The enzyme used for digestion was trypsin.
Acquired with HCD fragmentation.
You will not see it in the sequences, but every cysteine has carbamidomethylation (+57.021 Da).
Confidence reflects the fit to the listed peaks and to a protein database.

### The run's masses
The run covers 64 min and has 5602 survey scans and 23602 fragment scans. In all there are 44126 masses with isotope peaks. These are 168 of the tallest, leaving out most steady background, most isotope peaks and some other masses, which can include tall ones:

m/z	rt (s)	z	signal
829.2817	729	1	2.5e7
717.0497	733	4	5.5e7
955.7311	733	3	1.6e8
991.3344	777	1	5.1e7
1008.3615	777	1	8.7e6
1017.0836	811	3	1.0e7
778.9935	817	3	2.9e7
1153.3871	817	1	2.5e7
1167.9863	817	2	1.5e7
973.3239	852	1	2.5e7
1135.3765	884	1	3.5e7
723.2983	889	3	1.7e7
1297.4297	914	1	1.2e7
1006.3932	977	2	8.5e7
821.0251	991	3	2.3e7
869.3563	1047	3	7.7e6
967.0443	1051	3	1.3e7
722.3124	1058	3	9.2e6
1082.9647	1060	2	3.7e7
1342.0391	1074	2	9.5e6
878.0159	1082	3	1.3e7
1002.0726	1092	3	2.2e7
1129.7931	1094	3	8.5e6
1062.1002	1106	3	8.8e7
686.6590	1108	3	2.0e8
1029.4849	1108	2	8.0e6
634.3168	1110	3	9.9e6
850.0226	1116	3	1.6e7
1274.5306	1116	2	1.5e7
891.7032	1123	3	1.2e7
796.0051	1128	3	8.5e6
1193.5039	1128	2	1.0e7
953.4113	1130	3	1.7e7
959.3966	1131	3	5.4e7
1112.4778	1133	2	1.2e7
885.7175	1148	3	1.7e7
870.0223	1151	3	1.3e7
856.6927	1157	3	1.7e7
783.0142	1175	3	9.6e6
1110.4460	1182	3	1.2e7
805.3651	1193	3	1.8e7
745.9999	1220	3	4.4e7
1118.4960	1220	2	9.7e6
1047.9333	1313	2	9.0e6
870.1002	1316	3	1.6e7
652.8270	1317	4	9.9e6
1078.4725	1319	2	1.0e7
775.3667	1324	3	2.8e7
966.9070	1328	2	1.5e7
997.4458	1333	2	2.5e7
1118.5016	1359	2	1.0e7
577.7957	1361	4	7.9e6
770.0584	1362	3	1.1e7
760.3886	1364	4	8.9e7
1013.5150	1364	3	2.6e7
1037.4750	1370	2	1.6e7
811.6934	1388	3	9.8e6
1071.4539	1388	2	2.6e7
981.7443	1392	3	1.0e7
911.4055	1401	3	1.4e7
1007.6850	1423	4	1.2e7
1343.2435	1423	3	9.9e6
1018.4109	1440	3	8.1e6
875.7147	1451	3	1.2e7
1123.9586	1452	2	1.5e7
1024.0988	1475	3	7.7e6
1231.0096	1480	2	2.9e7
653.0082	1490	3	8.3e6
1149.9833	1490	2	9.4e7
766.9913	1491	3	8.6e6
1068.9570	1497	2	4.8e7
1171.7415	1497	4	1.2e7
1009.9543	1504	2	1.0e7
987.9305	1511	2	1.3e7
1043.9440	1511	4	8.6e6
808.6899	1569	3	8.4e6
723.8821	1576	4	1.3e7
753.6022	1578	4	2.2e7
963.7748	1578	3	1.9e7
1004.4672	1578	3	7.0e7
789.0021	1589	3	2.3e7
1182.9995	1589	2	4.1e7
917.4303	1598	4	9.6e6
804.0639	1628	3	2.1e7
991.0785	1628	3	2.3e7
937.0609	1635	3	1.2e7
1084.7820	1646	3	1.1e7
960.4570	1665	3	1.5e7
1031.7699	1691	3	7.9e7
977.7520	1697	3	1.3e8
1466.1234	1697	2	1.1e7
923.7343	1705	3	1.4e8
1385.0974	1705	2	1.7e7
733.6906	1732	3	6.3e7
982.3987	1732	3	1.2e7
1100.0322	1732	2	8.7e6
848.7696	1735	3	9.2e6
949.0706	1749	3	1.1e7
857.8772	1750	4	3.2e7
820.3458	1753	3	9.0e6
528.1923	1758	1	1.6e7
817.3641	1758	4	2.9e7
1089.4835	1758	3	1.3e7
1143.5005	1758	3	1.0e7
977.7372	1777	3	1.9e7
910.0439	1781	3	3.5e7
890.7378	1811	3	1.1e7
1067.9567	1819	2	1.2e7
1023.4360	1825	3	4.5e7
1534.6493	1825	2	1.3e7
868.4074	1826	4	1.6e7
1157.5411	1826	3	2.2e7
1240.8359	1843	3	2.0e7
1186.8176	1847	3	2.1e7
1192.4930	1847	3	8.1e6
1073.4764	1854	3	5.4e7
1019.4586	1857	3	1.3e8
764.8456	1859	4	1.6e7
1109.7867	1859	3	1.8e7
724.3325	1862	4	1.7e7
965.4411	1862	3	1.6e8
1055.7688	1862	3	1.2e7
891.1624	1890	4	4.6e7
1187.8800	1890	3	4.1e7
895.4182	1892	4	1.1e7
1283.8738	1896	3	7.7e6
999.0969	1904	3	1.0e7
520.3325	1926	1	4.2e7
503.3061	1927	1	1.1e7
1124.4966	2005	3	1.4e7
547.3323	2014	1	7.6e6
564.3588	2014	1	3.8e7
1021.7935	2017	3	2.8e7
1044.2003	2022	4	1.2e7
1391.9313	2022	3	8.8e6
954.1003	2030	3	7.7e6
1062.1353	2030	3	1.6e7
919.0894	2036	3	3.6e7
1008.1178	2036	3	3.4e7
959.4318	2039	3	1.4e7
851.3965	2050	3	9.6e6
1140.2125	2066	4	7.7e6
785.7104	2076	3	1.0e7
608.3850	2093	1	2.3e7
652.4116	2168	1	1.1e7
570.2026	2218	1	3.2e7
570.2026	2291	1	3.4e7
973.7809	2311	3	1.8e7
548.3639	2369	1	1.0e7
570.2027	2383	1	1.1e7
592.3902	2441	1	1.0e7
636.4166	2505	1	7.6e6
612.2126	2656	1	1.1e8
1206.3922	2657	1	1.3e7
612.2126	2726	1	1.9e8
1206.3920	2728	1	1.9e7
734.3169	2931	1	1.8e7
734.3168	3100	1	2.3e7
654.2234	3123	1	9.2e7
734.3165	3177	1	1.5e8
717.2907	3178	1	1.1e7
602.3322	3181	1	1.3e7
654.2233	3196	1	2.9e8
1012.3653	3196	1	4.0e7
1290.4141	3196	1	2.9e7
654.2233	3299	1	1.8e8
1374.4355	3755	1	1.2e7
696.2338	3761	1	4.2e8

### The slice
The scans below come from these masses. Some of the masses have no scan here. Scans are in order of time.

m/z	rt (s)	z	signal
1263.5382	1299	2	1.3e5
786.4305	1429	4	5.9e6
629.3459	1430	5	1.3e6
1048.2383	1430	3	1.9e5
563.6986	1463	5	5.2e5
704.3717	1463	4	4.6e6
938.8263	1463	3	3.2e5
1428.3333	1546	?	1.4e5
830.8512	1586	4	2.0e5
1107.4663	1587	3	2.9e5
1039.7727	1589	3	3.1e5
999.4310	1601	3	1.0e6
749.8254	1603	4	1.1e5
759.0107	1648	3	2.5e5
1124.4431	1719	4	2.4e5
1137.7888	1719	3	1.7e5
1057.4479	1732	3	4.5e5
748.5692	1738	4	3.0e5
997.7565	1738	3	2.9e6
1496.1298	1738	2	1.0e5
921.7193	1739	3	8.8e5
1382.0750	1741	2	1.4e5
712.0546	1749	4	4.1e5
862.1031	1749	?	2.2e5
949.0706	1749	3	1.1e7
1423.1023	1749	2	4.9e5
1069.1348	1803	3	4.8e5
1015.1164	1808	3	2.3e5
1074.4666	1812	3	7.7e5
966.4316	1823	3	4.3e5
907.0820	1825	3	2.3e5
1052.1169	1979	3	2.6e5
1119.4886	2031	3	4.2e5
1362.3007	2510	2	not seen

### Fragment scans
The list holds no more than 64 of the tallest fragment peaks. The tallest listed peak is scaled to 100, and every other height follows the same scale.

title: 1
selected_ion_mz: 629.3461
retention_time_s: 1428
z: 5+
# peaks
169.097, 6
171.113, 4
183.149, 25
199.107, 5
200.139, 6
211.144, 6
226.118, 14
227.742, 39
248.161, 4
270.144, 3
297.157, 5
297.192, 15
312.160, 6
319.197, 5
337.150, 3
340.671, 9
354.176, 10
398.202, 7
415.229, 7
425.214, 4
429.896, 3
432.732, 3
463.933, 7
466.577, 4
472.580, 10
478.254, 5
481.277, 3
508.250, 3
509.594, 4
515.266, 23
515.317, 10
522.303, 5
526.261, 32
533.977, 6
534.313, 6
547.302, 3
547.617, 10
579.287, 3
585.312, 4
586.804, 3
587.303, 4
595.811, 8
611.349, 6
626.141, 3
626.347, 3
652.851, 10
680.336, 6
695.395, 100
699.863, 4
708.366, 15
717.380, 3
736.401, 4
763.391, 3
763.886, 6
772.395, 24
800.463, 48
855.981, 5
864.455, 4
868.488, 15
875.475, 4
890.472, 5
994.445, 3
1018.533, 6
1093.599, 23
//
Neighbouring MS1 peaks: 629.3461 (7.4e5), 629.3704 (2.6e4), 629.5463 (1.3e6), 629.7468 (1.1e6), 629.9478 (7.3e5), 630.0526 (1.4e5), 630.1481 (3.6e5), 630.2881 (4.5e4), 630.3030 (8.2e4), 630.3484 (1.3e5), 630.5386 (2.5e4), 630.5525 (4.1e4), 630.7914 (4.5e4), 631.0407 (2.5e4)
Match: TPAQQPGPTKPSPQQPIPAKPQPQQPVATK (99%)
Peak assignments: 169.097 PA internal; 171.113 a2; 183.149 PI-CO internal; 199.107 b2; 200.139 AK internal; 211.144 PI internal; 226.118 QP internal; 248.161 y2; 270.144 b3; 297.157 PAQ internal; 297.192 PAK internal; 319.197 y3; 354.176 QQP internal; 398.202 b4; 425.214 PAQQ internal; 463.933 y13 3+; 481.277 PGPTK internal; 508.250 b5-H2O; 515.317 y5; 522.303 PAKPQ internal; 526.261 b5; 533.977 y15 3+; 534.313 y15 3+ isotope; 547.302 y10 2+; 579.287 PQPQQ internal; 586.804 b12-H2O 2+; 587.303 b12-NH3 2+; 595.811 b12 2+; 611.349 y11 2+; 626.347 y6-NH3; 680.336 b7; 695.395 y13 2+; 708.366 b14 2+; 763.391 b15-H2O 2+; 763.886 b15-NH3 2+; 772.395 b15 2+; 800.463 y15 2+; 855.981 y16-NH3 2+; 868.488 y8; 1093.599 y10

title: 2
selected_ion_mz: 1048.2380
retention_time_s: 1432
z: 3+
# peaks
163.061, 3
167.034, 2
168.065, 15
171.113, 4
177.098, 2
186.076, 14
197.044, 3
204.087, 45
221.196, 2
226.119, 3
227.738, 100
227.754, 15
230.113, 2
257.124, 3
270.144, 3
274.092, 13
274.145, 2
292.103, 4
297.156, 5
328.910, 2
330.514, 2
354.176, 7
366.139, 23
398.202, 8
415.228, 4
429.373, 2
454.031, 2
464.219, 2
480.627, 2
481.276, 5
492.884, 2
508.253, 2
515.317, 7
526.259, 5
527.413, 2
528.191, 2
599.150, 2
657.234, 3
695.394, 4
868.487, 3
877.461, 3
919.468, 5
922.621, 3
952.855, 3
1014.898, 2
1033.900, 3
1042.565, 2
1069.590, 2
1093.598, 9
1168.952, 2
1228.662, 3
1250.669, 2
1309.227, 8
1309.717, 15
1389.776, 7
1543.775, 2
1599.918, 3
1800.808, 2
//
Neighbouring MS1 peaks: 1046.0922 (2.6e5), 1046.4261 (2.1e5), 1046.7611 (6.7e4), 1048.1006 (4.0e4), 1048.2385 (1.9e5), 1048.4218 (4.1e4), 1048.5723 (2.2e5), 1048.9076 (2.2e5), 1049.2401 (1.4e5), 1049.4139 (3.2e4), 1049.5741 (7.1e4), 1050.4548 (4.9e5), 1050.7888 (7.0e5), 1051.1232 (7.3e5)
The same neutral mass as scan 1, in a different charge state and at about the same time. Recurring here: scan 1's b3, b4, b5, y5, y8, y10 and y13 2+.
Match: TPAQQPGPTKPSPQQPIPAKPQPQQPVATK (90%)
Peak assignments: 171.113 a2; 270.144 b3; 398.202 b4; 508.253 b5-H2O; 515.317 y5; 526.259 b5; 695.394 y13 2+; 868.487 y8; 877.461 b17 2+; 1042.565 prec-NH3 3+; 1093.598 y10; 1250.669 b24 2+; 1309.227 y25 2+; 1309.717 y25 2+ isotope; 1389.776 y13; 1543.775 b15; 1599.918 y15

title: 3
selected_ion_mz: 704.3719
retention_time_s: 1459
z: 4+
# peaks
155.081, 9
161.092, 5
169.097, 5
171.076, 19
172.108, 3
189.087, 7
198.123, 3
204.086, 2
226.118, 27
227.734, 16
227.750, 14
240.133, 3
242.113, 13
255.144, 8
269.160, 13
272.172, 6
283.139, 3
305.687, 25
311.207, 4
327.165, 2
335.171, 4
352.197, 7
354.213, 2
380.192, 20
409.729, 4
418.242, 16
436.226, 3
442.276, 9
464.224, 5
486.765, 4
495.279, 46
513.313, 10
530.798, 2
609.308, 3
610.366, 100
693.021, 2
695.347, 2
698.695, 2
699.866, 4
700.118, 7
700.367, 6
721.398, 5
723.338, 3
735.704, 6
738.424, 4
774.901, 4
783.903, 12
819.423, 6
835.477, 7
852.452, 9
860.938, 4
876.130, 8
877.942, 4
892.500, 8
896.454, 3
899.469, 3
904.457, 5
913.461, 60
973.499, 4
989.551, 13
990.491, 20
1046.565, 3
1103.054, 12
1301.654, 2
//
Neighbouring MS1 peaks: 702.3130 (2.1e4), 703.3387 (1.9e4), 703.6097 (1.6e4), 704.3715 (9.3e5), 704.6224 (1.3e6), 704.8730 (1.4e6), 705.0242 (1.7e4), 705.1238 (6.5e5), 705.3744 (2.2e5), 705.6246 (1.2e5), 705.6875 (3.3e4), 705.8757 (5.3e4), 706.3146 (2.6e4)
Match: STAPAASHPAGKPQPGPTTAPGPQPAGLPR (90%)
Peak assignments: 155.081 PG internal; 161.092 a2; 169.097 AP internal; 171.076 b2-H2O; 189.087 b2; 198.123 PQ-CO internal; 226.118 PQ internal; 240.133 APA internal; 242.113 b3-H2O; 255.144 y2-NH3; 272.172 y2; 283.139 QPG internal; 305.687 y6 2+; 327.165 PAAS internal; 354.213 KPQ internal; 380.192 PQPG internal; 409.729 y8-NH3 2+; 418.242 y8 2+; 442.276 y4; 464.224 PAASH internal; 486.765 y10-NH3 2+; 495.279 y10 2+; 513.313 y5; 530.798 y11 2+; 609.308 b20 3+; 610.366 y6; 693.021 b23 3+; 695.347 a8; 700.118 prec-NH3 4+; 700.367 y15-NH3 2+; 721.398 y7-NH3; 723.338 b8; 735.704 b24 3+; 738.424 y7; 835.477 y8; 852.452 y27 3+; 876.130 y28 3+; 877.942 b19 2+; 892.500 y9; 904.457 b20-H2O 2+; 913.461 b20 2+; 989.551 y10; 990.491 b22 2+; 1046.565 y22 2+; 1103.054 b24 2+; 1301.654 b14

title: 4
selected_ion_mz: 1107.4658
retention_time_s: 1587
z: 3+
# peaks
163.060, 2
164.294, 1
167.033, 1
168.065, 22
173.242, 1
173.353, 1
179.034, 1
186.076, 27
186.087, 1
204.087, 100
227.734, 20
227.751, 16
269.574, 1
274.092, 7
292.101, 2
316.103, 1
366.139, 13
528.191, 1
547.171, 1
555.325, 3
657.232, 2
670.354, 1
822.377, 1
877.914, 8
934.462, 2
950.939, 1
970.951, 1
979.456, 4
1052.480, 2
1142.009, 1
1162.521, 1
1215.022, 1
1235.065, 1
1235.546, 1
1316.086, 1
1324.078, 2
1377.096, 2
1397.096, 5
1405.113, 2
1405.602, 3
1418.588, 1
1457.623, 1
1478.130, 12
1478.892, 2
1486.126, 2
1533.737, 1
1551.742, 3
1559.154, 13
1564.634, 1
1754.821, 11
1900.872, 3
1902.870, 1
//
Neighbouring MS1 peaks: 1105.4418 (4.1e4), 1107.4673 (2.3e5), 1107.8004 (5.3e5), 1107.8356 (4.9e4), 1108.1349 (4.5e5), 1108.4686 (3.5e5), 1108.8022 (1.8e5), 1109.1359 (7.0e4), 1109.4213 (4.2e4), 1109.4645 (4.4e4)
Match: IQDFNYTDHTLGK plus an N-glycan near 1769 Da; its composition is open (90%)
Peak assignments: 168.065 oxonium HexNAc-2H2O; 186.076 oxonium HexNAc-H2O; 204.087 oxonium HexNAc; 366.139 oxonium HexHexNAc; 528.191 oxonium Hex2HexNAc; 555.325 y5; 670.354 y6; 877.914 Y1 2+; 934.462 y8; 950.939 Y1+Fuc 2+; 979.456 Y2 2+; 1052.480 Y2+Fuc 2+; 1235.546 b10; 1551.742 Y0; 1754.821 Y1; 1900.872 Y1+Fuc

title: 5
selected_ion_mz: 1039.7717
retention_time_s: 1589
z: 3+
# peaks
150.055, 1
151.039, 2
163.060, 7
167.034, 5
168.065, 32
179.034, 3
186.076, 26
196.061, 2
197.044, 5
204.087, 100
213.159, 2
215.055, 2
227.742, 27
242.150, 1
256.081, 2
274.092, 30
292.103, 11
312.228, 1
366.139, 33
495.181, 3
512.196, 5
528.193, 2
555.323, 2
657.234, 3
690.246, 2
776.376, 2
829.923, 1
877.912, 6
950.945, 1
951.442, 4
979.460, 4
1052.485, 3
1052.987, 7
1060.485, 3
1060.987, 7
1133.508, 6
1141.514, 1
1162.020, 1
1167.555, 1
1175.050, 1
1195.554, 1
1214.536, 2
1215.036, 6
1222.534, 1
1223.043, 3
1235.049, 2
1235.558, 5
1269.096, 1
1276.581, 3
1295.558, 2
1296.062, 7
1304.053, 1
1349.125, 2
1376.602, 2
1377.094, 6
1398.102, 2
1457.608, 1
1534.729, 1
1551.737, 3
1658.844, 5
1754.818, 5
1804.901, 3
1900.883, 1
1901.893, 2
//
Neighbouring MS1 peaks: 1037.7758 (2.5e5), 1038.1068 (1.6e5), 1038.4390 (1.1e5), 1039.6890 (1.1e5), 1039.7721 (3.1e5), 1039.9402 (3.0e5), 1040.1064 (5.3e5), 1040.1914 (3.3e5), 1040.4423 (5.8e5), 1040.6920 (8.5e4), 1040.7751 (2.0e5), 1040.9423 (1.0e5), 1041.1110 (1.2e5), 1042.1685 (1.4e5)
Match: IQDFNYTDHTLGK carrying about 1566 Da of N-glycan of unsettled composition (90%)
Peak assignments: 168.065 oxonium HexNAc-2H2O; 186.076 oxonium HexNAc-H2O; 204.087 oxonium HexNAc; 242.150 b2; 366.139 oxonium HexHexNAc; 512.196 oxonium HexHexNAcFuc; 528.193 oxonium Hex2HexNAc; 555.323 y5; 776.376 Y0 2+; 877.912 Y1 2+; 950.945 Y1+Fuc 2+; 979.460 Y2 2+; 1052.485 Y2+Fuc 2+; 1060.485 Y3 2+; 1060.987 Y3 2+ isotope; 1141.514 Y4 2+; 1195.554 y10; 1222.534 Y5 2+; 1223.043 Y5 2+ isotope; 1551.737 Y0; 1754.818 Y1; 1900.883 Y1+Fuc; 1901.893 Y1+Fuc isotope

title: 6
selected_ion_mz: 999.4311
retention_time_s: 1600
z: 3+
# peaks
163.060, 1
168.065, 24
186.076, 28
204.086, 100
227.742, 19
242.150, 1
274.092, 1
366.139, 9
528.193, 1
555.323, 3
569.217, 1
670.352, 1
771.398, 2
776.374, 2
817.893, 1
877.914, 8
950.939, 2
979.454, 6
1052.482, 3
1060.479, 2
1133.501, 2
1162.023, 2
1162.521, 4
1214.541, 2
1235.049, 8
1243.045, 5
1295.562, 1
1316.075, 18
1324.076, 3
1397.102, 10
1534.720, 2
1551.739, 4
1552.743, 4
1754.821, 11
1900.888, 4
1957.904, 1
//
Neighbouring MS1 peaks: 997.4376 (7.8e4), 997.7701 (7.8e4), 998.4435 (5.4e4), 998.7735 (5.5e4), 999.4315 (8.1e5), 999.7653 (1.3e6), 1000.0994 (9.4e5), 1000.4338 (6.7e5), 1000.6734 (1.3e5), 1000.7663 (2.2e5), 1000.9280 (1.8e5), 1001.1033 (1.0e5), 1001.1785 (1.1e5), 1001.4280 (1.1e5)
Match: IQDFN(+1444.53)YTDHTLGK (90%)
Peak assignments: 168.065 oxonium HexNAc-2H2O; 186.076 oxonium HexNAc-H2O; 204.086 oxonium HexNAc; 242.150 b2; 366.139 oxonium HexHexNAc; 528.193 oxonium Hex2HexNAc; 555.323 y5; 670.352 y6; 771.398 y7; 776.374 Y0 2+; 877.914 Y1 2+; 950.939 Y1+Fuc 2+; 979.454 Y2 2+; 1052.482 Y2+Fuc 2+; 1060.479 Y3 2+; 1551.739 Y0; 1552.743 Y0 isotope; 1754.821 Y1; 1900.888 Y1+Fuc; 1957.904 Y2

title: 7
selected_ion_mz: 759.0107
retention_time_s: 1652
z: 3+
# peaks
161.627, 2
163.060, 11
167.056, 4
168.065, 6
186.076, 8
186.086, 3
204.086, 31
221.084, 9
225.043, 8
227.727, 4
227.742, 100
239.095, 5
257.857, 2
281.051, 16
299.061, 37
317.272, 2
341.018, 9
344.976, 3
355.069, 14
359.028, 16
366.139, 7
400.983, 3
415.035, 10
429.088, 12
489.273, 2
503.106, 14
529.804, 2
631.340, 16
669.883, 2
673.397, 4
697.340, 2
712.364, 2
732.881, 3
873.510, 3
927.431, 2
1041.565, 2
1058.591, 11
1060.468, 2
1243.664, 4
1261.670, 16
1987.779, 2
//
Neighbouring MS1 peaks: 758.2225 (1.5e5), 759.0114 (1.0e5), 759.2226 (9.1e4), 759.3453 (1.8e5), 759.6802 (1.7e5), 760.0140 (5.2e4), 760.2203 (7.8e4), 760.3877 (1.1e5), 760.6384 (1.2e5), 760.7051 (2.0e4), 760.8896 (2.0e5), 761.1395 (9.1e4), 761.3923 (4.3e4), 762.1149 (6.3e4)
Match: N(+1216.42)ASLAISNLR (90%)
Peak assignments: 168.065 oxonium HexNAc-2H2O; 186.076 oxonium HexNAc-H2O; 186.086 b2; 204.086 oxonium HexNAc; 366.139 oxonium HexHexNAc; 489.273 y4; 529.804 Y0 2+; 631.340 Y1 2+; 673.397 y6; 732.881 Y2 2+; 873.510 y8; 1058.591 Y0; 1261.670 Y1

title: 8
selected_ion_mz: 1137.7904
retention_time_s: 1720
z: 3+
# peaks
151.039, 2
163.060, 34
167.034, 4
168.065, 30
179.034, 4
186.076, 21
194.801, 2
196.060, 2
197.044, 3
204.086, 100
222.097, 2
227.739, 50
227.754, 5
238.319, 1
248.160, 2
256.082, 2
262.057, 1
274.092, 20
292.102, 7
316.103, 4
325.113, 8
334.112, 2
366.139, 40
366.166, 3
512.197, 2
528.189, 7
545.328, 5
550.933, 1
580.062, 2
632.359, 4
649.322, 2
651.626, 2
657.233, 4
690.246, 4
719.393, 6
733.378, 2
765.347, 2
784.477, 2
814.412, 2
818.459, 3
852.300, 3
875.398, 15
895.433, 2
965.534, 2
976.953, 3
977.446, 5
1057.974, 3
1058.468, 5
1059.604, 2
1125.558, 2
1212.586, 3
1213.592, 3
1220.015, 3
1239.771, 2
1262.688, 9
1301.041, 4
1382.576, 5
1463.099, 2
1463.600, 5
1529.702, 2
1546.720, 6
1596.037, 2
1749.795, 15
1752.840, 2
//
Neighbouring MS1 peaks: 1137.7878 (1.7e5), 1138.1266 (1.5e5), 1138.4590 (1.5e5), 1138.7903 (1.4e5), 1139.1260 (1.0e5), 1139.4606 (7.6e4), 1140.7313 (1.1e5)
Match: GNYSCFVSSPSITK plus an N-glycan near 1865 Da; its composition is open (90%)
Peak assignments: 168.065 oxonium HexNAc-2H2O; 186.076 oxonium HexNAc-H2O; 204.086 oxonium HexNAc; 248.160 y2; 366.139 oxonium HexHexNAc; 528.189 oxonium Hex2HexNAc; 545.328 y5; 632.359 y6; 651.626 Y2 3+; 719.393 y7; 818.459 y8; 875.398 Y1 2+; 965.534 y9; 976.953 Y2 2+; 977.446 Y2 2+ isotope; 1057.974 Y3 2+; 1058.468 Y3 2+ isotope; 1125.558 y10; 1212.586 y11; 1213.592 y11 isotope; 1220.015 Y5 2+; 1546.720 Y0; 1749.795 Y1

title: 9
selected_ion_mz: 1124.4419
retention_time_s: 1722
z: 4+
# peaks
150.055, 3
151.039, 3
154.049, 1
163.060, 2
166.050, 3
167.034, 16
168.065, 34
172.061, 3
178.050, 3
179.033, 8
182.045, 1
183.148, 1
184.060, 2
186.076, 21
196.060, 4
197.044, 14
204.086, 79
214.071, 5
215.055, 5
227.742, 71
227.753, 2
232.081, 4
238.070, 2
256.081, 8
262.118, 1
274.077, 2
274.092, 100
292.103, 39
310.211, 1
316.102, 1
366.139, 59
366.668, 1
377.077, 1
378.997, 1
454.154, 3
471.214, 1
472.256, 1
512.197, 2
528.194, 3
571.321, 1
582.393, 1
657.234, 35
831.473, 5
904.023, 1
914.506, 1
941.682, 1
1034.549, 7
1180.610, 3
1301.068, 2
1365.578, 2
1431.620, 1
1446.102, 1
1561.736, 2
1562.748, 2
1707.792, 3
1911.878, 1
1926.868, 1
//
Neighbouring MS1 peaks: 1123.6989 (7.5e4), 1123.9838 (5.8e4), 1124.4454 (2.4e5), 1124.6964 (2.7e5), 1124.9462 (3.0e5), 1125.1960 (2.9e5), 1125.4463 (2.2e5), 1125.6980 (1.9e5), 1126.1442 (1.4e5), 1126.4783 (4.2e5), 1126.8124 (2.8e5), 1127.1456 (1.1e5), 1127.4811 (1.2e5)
Match: FNPIVN(+3663.29)K (90%)
Peak assignments: 168.065 oxonium HexNAc-2H2O; 186.076 oxonium HexNAc-H2O; 204.086 oxonium HexNAc; 262.118 b2; 274.092 oxonium NeuAc-H2O; 292.103 oxonium NeuAc; 310.211 PIV internal; 366.139 oxonium HexHexNAc; 472.256 b4; 512.197 oxonium HexHexNAcFuc; 528.194 oxonium Hex2HexNAc; 571.321 b5; 657.234 oxonium HexHexNAcNeuAc; 831.473 Y0; 1034.549 Y1; 1180.610 Y1+Fuc; 1561.736 Y4; 1562.748 Y4 isotope

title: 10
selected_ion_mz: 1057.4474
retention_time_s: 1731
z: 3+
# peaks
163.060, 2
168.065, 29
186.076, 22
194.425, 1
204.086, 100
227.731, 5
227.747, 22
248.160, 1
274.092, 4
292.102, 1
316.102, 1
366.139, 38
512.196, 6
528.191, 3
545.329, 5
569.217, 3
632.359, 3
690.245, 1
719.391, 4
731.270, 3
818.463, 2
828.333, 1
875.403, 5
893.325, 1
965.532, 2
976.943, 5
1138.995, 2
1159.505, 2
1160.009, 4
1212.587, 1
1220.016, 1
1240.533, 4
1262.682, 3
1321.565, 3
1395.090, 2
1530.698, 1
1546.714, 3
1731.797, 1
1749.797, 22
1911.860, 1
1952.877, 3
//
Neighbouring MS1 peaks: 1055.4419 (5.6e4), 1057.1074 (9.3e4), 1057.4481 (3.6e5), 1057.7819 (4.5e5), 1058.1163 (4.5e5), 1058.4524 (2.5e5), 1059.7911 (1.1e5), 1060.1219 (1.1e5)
Match: GNYSCFVSSPSITK, glycosylated (about 1623 Da of glycan, composition uncertain), taking the precursor as the M+1 isotope peak (90%)
Peak assignments: 168.065 oxonium HexNAc-2H2O; 186.076 oxonium HexNAc-H2O; 204.086 oxonium HexNAc; 248.160 y2; 366.139 oxonium HexHexNAc; 528.191 oxonium Hex2HexNAc; 545.329 y5; 632.359 y6; 719.391 y7; 818.463 y8; 828.333 b7; 875.403 Y1 2+; 965.532 y9; 976.943 Y2 2+; 1138.995 Y4 2+; 1212.587 y11; 1220.016 Y5 2+; 1546.714 Y0; 1749.797 Y1; 1952.877 Y2

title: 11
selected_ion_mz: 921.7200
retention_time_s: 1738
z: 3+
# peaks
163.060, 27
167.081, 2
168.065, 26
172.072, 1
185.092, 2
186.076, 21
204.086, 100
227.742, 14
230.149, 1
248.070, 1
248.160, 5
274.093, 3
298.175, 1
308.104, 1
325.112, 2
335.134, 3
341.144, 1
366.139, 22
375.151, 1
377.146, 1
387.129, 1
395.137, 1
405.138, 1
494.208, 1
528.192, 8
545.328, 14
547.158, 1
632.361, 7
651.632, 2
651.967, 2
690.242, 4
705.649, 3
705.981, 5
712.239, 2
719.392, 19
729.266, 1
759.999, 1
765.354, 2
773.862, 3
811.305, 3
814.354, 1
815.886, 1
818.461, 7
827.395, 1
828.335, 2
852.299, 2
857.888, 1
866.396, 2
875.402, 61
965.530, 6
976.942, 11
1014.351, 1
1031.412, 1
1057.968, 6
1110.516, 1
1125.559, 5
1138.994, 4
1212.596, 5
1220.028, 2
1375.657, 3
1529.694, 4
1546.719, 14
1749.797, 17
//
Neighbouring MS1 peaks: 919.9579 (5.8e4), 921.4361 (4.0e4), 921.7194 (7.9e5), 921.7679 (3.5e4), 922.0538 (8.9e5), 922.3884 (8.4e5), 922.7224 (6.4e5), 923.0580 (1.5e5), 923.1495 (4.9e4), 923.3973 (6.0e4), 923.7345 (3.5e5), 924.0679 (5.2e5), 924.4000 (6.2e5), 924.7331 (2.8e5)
Match: GN(+1216.42)YSCFVSSPSITK (90%)
Peak assignments: 167.081 SP-H2O internal; 168.065 oxonium HexNAc-2H2O; 172.072 b2; 185.092 SP internal; 186.076 oxonium HexNAc-H2O; 204.086 oxonium HexNAc; 230.149 y2-H2O; 248.070 SC internal; 248.160 y2; 298.175 PSI internal; 308.104 CF internal; 335.134 b3; 366.139 oxonium HexHexNAc; 395.137 SCF internal; 405.138 b4-NH3; 494.208 SCFV internal; 528.192 oxonium Hex2HexNAc; 545.328 y5; 632.361 y6; 651.632 Y2 3+; 651.967 Y2 3+ isotope; 705.649 Y3 3+; 705.981 Y3 3+ isotope; 712.239 b6-NH3; 719.392 y7; 729.266 b6; 773.862 Y0 2+; 811.305 b7-NH3; 818.461 y8; 828.335 b7; 875.402 Y1 2+; 965.530 y9; 976.942 Y2 2+; 1057.968 Y3 2+; 1125.559 y10; 1138.994 Y4 2+; 1212.596 y11; 1220.028 Y5 2+; 1375.657 y12; 1546.719 Y0; 1749.797 Y1

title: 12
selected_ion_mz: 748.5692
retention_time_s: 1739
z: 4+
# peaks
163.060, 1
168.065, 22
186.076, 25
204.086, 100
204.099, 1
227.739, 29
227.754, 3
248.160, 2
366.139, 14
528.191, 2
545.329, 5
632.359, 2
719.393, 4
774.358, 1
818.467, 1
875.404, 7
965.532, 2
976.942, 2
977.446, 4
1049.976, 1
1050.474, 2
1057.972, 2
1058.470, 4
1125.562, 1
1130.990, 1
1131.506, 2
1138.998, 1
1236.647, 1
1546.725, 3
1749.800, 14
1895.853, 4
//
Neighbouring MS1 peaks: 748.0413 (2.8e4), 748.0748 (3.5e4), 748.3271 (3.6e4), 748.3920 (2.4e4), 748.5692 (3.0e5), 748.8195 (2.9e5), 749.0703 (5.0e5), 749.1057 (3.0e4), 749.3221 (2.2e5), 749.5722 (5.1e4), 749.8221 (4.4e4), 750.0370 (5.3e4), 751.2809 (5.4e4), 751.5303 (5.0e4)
Match: GN(+1444.53)YSCFVSSPSITK (90%)
Peak assignments: 168.065 oxonium HexNAc-2H2O; 186.076 oxonium HexNAc-H2O; 204.086 oxonium HexNAc; 248.160 y2; 366.139 oxonium HexHexNAc; 528.191 oxonium Hex2HexNAc; 545.329 y5; 632.359 y6; 719.393 y7; 818.467 y8; 875.404 Y1 2+; 965.532 y9; 976.942 Y2 2+; 977.446 Y2 2+ isotope; 1049.976 Y2+Fuc 2+; 1050.474 Y2+Fuc 2+ isotope; 1057.972 Y3 2+; 1058.470 Y3 2+ isotope; 1125.562 y10; 1138.998 Y4 2+; 1546.725 Y0; 1749.800 Y1; 1895.853 Y1+Fuc

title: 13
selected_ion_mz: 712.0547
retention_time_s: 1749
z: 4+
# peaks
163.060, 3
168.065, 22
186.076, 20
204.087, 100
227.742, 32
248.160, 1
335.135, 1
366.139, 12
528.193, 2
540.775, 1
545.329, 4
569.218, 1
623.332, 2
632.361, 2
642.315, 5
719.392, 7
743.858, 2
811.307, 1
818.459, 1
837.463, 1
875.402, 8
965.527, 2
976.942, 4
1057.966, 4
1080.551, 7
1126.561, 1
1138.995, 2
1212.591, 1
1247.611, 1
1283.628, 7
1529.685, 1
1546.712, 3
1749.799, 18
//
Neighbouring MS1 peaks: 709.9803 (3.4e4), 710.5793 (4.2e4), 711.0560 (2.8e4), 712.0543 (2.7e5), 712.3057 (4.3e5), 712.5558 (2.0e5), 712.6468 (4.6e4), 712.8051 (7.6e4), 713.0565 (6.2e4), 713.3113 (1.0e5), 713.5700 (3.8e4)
Match: GN(+1298.48)YSCFVSSPSITK (90%)
Peak assignments: 168.065 oxonium HexNAc-2H2O; 186.076 oxonium HexNAc-H2O; 204.087 oxonium HexNAc; 248.160 y2; 335.135 b3; 366.139 oxonium HexHexNAc; 528.193 oxonium Hex2HexNAc; 545.329 y5; 632.361 y6; 719.392 y7; 811.307 b7-NH3; 818.459 y8; 875.402 Y1 2+; 965.527 y9; 976.942 Y2 2+; 1057.966 Y3 2+; 1138.995 Y4 2+; 1212.591 y11; 1546.712 Y0; 1749.799 Y1

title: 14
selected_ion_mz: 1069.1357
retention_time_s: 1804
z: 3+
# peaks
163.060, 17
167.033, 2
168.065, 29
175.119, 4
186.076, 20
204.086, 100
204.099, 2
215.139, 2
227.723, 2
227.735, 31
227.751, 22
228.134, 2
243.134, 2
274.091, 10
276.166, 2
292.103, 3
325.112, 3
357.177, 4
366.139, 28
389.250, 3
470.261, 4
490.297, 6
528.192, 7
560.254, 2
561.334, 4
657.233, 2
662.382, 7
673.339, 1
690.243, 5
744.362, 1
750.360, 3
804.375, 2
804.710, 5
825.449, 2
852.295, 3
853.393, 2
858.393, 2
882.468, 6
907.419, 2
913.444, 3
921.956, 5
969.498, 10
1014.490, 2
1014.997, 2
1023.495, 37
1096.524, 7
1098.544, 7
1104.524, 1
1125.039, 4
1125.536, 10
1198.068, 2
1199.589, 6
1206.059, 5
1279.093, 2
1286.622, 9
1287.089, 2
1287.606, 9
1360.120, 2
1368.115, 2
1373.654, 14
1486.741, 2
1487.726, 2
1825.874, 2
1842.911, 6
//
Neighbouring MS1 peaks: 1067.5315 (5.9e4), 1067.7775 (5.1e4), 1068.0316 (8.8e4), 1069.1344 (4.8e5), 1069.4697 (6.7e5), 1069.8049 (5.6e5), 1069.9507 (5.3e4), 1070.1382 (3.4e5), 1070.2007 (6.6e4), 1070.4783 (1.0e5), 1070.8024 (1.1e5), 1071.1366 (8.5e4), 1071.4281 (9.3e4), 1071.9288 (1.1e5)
Match: LENLSSTESGYTATLTR carrying about 1362 Da of N-glycan of unsettled composition (90%)
Peak assignments: 168.065 oxonium HexNAc-2H2O; 175.119 y1; 186.076 oxonium HexNAc-H2O; 204.086 oxonium HexNAc; 215.139 a2; 228.134 NL internal; 243.134 b2; 276.166 y2; 357.177 b3; 366.139 oxonium HexHexNAc; 389.250 y3; 470.261 b4; 490.297 y4; 528.192 oxonium Hex2HexNAc; 561.334 y5; 662.382 y6; 750.360 Y2 3+; 804.375 Y3 3+; 804.710 Y3 3+ isotope; 825.449 y7; 858.393 Y4 3+; 882.468 y8; 921.956 Y0 2+; 969.498 y9; 1023.495 Y1 2+; 1096.524 Y1+Fuc 2+; 1098.544 y10; 1125.039 Y2 2+; 1125.536 Y2 2+ isotope; 1198.068 Y2+Fuc 2+; 1199.589 y11; 1206.059 Y3 2+; 1286.622 y12; 1287.089 Y4 2+; 1368.115 Y5 2+; 1373.654 y13; 1486.741 y14; 1842.911 Y0

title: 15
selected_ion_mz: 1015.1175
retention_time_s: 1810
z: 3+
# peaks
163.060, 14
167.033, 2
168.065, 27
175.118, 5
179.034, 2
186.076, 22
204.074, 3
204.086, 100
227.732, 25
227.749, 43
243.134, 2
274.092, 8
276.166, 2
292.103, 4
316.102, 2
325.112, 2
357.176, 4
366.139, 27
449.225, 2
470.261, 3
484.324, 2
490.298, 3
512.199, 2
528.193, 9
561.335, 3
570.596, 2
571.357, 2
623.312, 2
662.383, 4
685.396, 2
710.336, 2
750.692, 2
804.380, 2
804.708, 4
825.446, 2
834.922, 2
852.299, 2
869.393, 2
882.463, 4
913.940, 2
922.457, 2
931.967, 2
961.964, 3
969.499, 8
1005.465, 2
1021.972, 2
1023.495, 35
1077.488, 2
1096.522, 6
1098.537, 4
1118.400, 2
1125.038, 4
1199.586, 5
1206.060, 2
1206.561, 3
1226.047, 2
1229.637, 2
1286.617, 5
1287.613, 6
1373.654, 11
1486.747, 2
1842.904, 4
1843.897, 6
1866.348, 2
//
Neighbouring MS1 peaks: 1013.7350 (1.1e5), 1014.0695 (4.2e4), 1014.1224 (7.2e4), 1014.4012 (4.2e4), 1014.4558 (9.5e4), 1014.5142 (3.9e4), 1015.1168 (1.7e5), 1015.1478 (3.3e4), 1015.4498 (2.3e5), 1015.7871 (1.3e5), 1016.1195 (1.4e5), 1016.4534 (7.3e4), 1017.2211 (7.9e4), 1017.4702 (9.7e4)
Match: LENLSSTESGYTATLTR plus an N-glycan near 1200 Da; its composition is open (90%)
Peak assignments: 168.065 oxonium HexNAc-2H2O; 175.118 y1; 186.076 oxonium HexNAc-H2O; 204.086 oxonium HexNAc; 243.134 b2; 276.166 y2; 357.176 b3; 366.139 oxonium HexHexNAc; 470.261 b4; 490.298 y4; 512.199 oxonium HexHexNAcFuc; 528.193 oxonium Hex2HexNAc; 561.335 y5; 662.383 y6; 804.380 Y3 3+; 804.708 Y3 3+ isotope; 825.446 y7; 882.463 y8; 969.499 y9; 1023.495 Y1 2+; 1096.522 Y1+Fuc 2+; 1098.537 y10; 1125.038 Y2 2+; 1199.586 y11; 1206.060 Y3 2+; 1206.561 Y3 2+ isotope; 1286.617 y12; 1287.613 y12 isotope; 1373.654 y13; 1486.747 y14; 1842.904 Y0; 1843.897 Y0 isotope

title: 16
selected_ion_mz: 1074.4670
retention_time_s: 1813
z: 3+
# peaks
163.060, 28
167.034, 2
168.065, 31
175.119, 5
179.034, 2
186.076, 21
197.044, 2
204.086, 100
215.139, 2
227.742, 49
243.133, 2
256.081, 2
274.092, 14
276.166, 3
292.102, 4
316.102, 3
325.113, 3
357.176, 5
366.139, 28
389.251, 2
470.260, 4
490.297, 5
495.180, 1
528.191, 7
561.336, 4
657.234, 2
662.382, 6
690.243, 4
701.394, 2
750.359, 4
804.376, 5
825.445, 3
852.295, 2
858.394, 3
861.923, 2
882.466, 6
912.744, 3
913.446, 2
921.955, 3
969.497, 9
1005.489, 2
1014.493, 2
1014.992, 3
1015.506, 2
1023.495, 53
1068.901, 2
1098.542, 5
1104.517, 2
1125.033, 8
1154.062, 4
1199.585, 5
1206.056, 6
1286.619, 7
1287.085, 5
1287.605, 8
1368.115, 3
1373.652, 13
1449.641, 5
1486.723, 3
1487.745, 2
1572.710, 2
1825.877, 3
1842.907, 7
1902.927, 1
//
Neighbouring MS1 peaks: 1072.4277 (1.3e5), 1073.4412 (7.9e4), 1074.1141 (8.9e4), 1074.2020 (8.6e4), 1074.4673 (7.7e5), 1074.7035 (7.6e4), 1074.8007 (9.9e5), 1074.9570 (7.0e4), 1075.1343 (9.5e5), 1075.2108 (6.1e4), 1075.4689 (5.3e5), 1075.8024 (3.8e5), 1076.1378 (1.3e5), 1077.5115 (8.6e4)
Match: LENLSSTESGYTATLTR with an N-glycan of about 1378 Da, composition not settled (90%)
Peak assignments: 168.065 oxonium HexNAc-2H2O; 175.119 y1; 186.076 oxonium HexNAc-H2O; 204.086 oxonium HexNAc; 215.139 a2; 243.133 b2; 276.166 y2; 357.176 b3; 366.139 oxonium HexHexNAc; 389.251 y3; 470.260 b4; 490.297 y4; 528.191 oxonium Hex2HexNAc; 561.336 y5; 662.382 y6; 750.359 Y2 3+; 804.376 Y3 3+; 825.445 y7; 858.394 Y4 3+; 882.466 y8; 921.955 Y0 2+; 969.497 y9; 1023.495 Y1 2+; 1098.542 y10; 1125.033 Y2 2+; 1199.585 y11; 1206.056 Y3 2+; 1286.619 y12; 1287.085 Y4 2+; 1368.115 Y5 2+; 1373.652 y13; 1486.723 y14; 1842.907 Y0

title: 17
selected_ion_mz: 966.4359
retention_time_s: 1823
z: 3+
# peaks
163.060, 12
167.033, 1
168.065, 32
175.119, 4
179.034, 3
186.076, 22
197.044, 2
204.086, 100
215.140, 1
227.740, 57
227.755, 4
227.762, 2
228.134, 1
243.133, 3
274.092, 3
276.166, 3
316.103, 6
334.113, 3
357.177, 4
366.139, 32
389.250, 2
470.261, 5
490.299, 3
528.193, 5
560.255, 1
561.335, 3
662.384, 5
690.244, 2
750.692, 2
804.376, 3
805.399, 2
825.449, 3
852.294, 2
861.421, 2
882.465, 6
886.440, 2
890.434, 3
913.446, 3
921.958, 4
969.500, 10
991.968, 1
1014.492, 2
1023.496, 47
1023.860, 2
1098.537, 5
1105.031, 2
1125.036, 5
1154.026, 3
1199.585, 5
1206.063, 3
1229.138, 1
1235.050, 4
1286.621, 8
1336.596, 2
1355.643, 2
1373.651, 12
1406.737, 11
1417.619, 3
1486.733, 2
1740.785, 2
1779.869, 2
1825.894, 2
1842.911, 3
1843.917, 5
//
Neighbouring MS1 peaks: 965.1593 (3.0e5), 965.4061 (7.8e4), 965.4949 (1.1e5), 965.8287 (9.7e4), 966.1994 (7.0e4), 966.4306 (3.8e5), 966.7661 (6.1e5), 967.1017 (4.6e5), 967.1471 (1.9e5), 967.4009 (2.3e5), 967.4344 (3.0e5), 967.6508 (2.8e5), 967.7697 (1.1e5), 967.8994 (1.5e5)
Match: LENLSSTESGYTATLTR, glycosylated (about 1054 Da of glycan, composition uncertain) (90%)
Peak assignments: 168.065 oxonium HexNAc-2H2O; 175.119 y1; 186.076 oxonium HexNAc-H2O; 204.086 oxonium HexNAc; 215.140 a2; 228.134 NL internal; 243.133 b2; 276.166 y2; 357.177 b3; 366.139 oxonium HexHexNAc; 389.250 y3; 470.261 b4; 490.299 y4; 528.193 oxonium Hex2HexNAc; 561.335 y5; 662.384 y6; 804.376 Y3 3+; 825.449 y7; 882.465 y8; 921.958 Y0 2+; 969.500 y9; 1023.496 Y1 2+; 1098.537 y10; 1125.036 Y2 2+; 1199.585 y11; 1206.063 Y3 2+; 1286.621 y12; 1336.596 b13-NH3; 1355.643 y13-H2O; 1373.651 y13; 1486.733 y14; 1842.911 Y0; 1843.917 Y0 isotope

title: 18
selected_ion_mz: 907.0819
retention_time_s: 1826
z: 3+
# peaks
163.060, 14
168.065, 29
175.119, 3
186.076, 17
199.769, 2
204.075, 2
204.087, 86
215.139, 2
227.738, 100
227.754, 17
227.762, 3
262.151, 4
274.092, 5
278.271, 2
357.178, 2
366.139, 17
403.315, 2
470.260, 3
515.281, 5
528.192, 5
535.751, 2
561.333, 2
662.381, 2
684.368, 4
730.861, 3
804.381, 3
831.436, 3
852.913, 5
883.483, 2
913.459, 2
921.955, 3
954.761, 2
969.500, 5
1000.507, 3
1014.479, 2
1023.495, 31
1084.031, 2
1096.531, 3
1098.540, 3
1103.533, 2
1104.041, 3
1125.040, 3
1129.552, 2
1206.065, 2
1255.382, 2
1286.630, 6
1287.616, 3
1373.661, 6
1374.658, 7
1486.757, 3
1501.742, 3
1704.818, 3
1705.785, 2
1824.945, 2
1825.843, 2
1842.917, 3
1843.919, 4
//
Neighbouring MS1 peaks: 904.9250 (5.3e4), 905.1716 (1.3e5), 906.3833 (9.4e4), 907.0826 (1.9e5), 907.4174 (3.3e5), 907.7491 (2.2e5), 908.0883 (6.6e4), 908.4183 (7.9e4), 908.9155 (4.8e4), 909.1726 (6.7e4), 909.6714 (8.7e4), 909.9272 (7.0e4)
Match: LEN(+876.32)LSSTESGYTATLTR (90%)
Peak assignments: 168.065 oxonium HexNAc-2H2O; 175.119 y1; 186.076 oxonium HexNAc-H2O; 204.087 oxonium HexNAc; 215.139 a2; 357.178 b3; 366.139 oxonium HexHexNAc; 470.260 b4; 528.192 oxonium Hex2HexNAc; 561.333 y5; 662.381 y6; 804.381 Y3 3+; 921.955 Y0 2+; 969.500 y9; 1023.495 Y1 2+; 1096.531 Y1+Fuc 2+; 1098.540 y10; 1125.040 Y2 2+; 1206.065 Y3 2+; 1286.630 y12; 1373.661 y13; 1374.658 y13 isotope; 1486.757 y14; 1842.917 Y0; 1843.919 Y0 isotope

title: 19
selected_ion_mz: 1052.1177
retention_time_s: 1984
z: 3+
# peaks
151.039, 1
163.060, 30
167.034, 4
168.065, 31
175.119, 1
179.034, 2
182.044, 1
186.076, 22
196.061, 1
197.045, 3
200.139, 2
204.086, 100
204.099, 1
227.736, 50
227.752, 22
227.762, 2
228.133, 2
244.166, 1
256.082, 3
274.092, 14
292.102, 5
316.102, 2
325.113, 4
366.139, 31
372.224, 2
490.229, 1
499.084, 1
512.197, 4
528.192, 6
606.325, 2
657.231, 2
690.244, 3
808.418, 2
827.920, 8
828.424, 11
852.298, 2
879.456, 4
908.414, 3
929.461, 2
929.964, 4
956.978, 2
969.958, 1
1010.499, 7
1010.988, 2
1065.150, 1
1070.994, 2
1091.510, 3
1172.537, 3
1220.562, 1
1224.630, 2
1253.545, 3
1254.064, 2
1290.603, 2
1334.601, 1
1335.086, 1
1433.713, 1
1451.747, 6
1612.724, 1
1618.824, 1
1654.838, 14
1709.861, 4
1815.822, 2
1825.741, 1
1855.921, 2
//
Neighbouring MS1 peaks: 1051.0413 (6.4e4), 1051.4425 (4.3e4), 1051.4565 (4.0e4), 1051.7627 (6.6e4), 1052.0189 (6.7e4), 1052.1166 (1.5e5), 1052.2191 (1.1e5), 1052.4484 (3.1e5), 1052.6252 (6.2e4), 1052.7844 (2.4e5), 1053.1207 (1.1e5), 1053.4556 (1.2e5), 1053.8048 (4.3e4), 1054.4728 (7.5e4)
Match: NLTLMATTSQFPK plus an N-glycan near 1703 Da; its composition is open (90%)
Peak assignments: 168.065 oxonium HexNAc-2H2O; 186.076 oxonium HexNAc-H2O; 200.139 a2; 204.086 oxonium HexNAc; 228.133 b2; 244.166 y2; 366.139 oxonium HexHexNAc; 528.192 oxonium Hex2HexNAc; 606.325 y5; 808.418 y7; 827.920 Y1 2+; 828.424 b8-H2O; 879.456 y8; 929.461 Y2 2+; 929.964 Y2 2+ isotope; 1010.499 y9; 1091.510 Y4 2+; 1172.537 Y5 2+; 1224.630 y11; 1451.747 Y0; 1654.838 Y1

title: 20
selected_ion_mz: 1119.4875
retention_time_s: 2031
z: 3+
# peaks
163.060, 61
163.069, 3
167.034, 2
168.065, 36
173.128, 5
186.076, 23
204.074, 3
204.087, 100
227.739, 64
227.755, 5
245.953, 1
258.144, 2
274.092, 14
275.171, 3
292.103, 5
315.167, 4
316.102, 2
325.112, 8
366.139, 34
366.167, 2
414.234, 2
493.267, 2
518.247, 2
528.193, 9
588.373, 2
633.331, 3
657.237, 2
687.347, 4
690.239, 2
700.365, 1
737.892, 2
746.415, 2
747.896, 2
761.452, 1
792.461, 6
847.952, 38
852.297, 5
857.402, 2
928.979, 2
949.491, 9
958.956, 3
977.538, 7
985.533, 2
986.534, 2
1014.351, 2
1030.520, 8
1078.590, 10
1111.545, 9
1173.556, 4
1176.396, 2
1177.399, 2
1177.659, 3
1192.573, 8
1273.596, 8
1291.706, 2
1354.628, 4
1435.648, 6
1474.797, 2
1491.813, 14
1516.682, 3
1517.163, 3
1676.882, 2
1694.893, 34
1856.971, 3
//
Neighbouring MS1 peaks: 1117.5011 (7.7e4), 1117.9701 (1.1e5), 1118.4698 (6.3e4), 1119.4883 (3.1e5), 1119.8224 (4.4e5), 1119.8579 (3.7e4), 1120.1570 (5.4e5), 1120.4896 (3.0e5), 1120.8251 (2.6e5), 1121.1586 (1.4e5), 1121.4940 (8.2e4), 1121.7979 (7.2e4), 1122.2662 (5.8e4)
Match: SINVTGQGFSLIQK plus an N-glycan near 1865 Da; its composition is open (90%)
Peak assignments: 168.065 oxonium HexNAc-2H2O; 173.128 a2; 186.076 oxonium HexNAc-H2O; 204.087 oxonium HexNAc; 258.144 y2-NH3; 275.171 y2; 315.167 b3; 366.139 oxonium HexHexNAc; 414.234 b4; 528.193 oxonium Hex2HexNAc; 588.373 y5; 633.331 Y2 3+; 687.347 Y3 3+; 700.365 b7; 746.415 Y0 2+; 792.461 y7; 847.952 Y1 2+; 949.491 Y2 2+; 977.538 y9; 1030.520 Y3 2+; 1078.590 y10; 1111.545 Y4 2+; 1177.659 y11; 1192.573 Y5 2+; 1291.706 y12; 1491.813 Y0; 1694.893 Y1

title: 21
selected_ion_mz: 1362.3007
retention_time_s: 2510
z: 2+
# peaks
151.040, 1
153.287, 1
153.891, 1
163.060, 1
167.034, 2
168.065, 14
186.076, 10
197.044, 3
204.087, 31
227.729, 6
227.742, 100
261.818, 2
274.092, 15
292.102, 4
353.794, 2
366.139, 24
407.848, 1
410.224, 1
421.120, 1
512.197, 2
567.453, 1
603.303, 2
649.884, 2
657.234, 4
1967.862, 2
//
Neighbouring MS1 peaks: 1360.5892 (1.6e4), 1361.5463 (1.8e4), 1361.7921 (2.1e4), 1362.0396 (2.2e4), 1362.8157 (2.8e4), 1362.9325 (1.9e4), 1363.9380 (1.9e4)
Match: unidentified

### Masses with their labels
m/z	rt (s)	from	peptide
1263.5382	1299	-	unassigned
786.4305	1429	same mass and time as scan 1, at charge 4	TPAQQPGPTKPSPQQPIPAKPQPQQPVATK
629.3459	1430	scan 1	TPAQQPGPTKPSPQQPIPAKPQPQQPVATK
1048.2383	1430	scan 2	TPAQQPGPTKPSPQQPIPAKPQPQQPVATK
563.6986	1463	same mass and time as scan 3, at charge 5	STAPAASHPAGKPQPGPTTAPGPQPAGLPR
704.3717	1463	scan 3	STAPAASHPAGKPQPGPTTAPGPQPAGLPR
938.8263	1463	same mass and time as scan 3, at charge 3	STAPAASHPAGKPQPGPTTAPGPQPAGLPR
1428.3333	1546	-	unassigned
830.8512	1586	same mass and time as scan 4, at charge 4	IQDFNYTDHTLGK, glycosylated (about 1769 Da of glycan, composition uncertain)
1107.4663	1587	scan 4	IQDFNYTDHTLGK carrying about 1769 Da of N-glycan of unsettled composition
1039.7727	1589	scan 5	IQDFNYTDHTLGK plus an N-glycan near 1566 Da; its composition is open
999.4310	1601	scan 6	IQDFN(+1444.53)YTDHTLGK
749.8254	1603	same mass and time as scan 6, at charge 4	IQDFN(+1444.53)YTDHTLGK
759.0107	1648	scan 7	N(+1216.42)ASLAISNLR
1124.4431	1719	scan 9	FNPIVN(+3663.29)K
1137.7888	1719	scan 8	GNYSCFVSSPSITK plus an N-glycan near 1865 Da; its composition is open
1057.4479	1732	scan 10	GNYSCFVSSPSITK, glycosylated (about 1623 Da of glycan, composition uncertain), taking the precursor as the M+1 isotope peak
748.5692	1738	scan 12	GN(+1444.53)YSCFVSSPSITK
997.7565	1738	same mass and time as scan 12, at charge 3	GN(+1444.53)YSCFVSSPSITK
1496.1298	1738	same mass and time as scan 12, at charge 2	GN(+1444.53)YSCFVSSPSITK
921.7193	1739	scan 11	GN(+1216.42)YSCFVSSPSITK
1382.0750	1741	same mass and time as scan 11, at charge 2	GN(+1216.42)YSCFVSSPSITK
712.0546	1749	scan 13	GN(+1298.48)YSCFVSSPSITK
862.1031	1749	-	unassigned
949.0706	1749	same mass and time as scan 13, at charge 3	GN(+1298.48)YSCFVSSPSITK
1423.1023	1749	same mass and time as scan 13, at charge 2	GN(+1298.48)YSCFVSSPSITK
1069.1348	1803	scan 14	LENLSSTESGYTATLTR with an N-glycan of about 1362 Da, composition not settled
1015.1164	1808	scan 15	LENLSSTESGYTATLTR with an N-glycan of about 1200 Da, composition not settled
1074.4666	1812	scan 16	LENLSSTESGYTATLTR, glycosylated (about 1378 Da of glycan, composition uncertain)
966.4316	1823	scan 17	LENLSSTESGYTATLTR carrying about 1054 Da of N-glycan of unsettled composition
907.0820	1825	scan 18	LEN(+876.32)LSSTESGYTATLTR
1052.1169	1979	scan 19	NLTLMATTSQFPK carrying about 1703 Da of N-glycan of unsettled composition
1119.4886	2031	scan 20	SINVTGQGFSLIQK, glycosylated (about 1865 Da of glycan, composition uncertain)
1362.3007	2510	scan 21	unassigned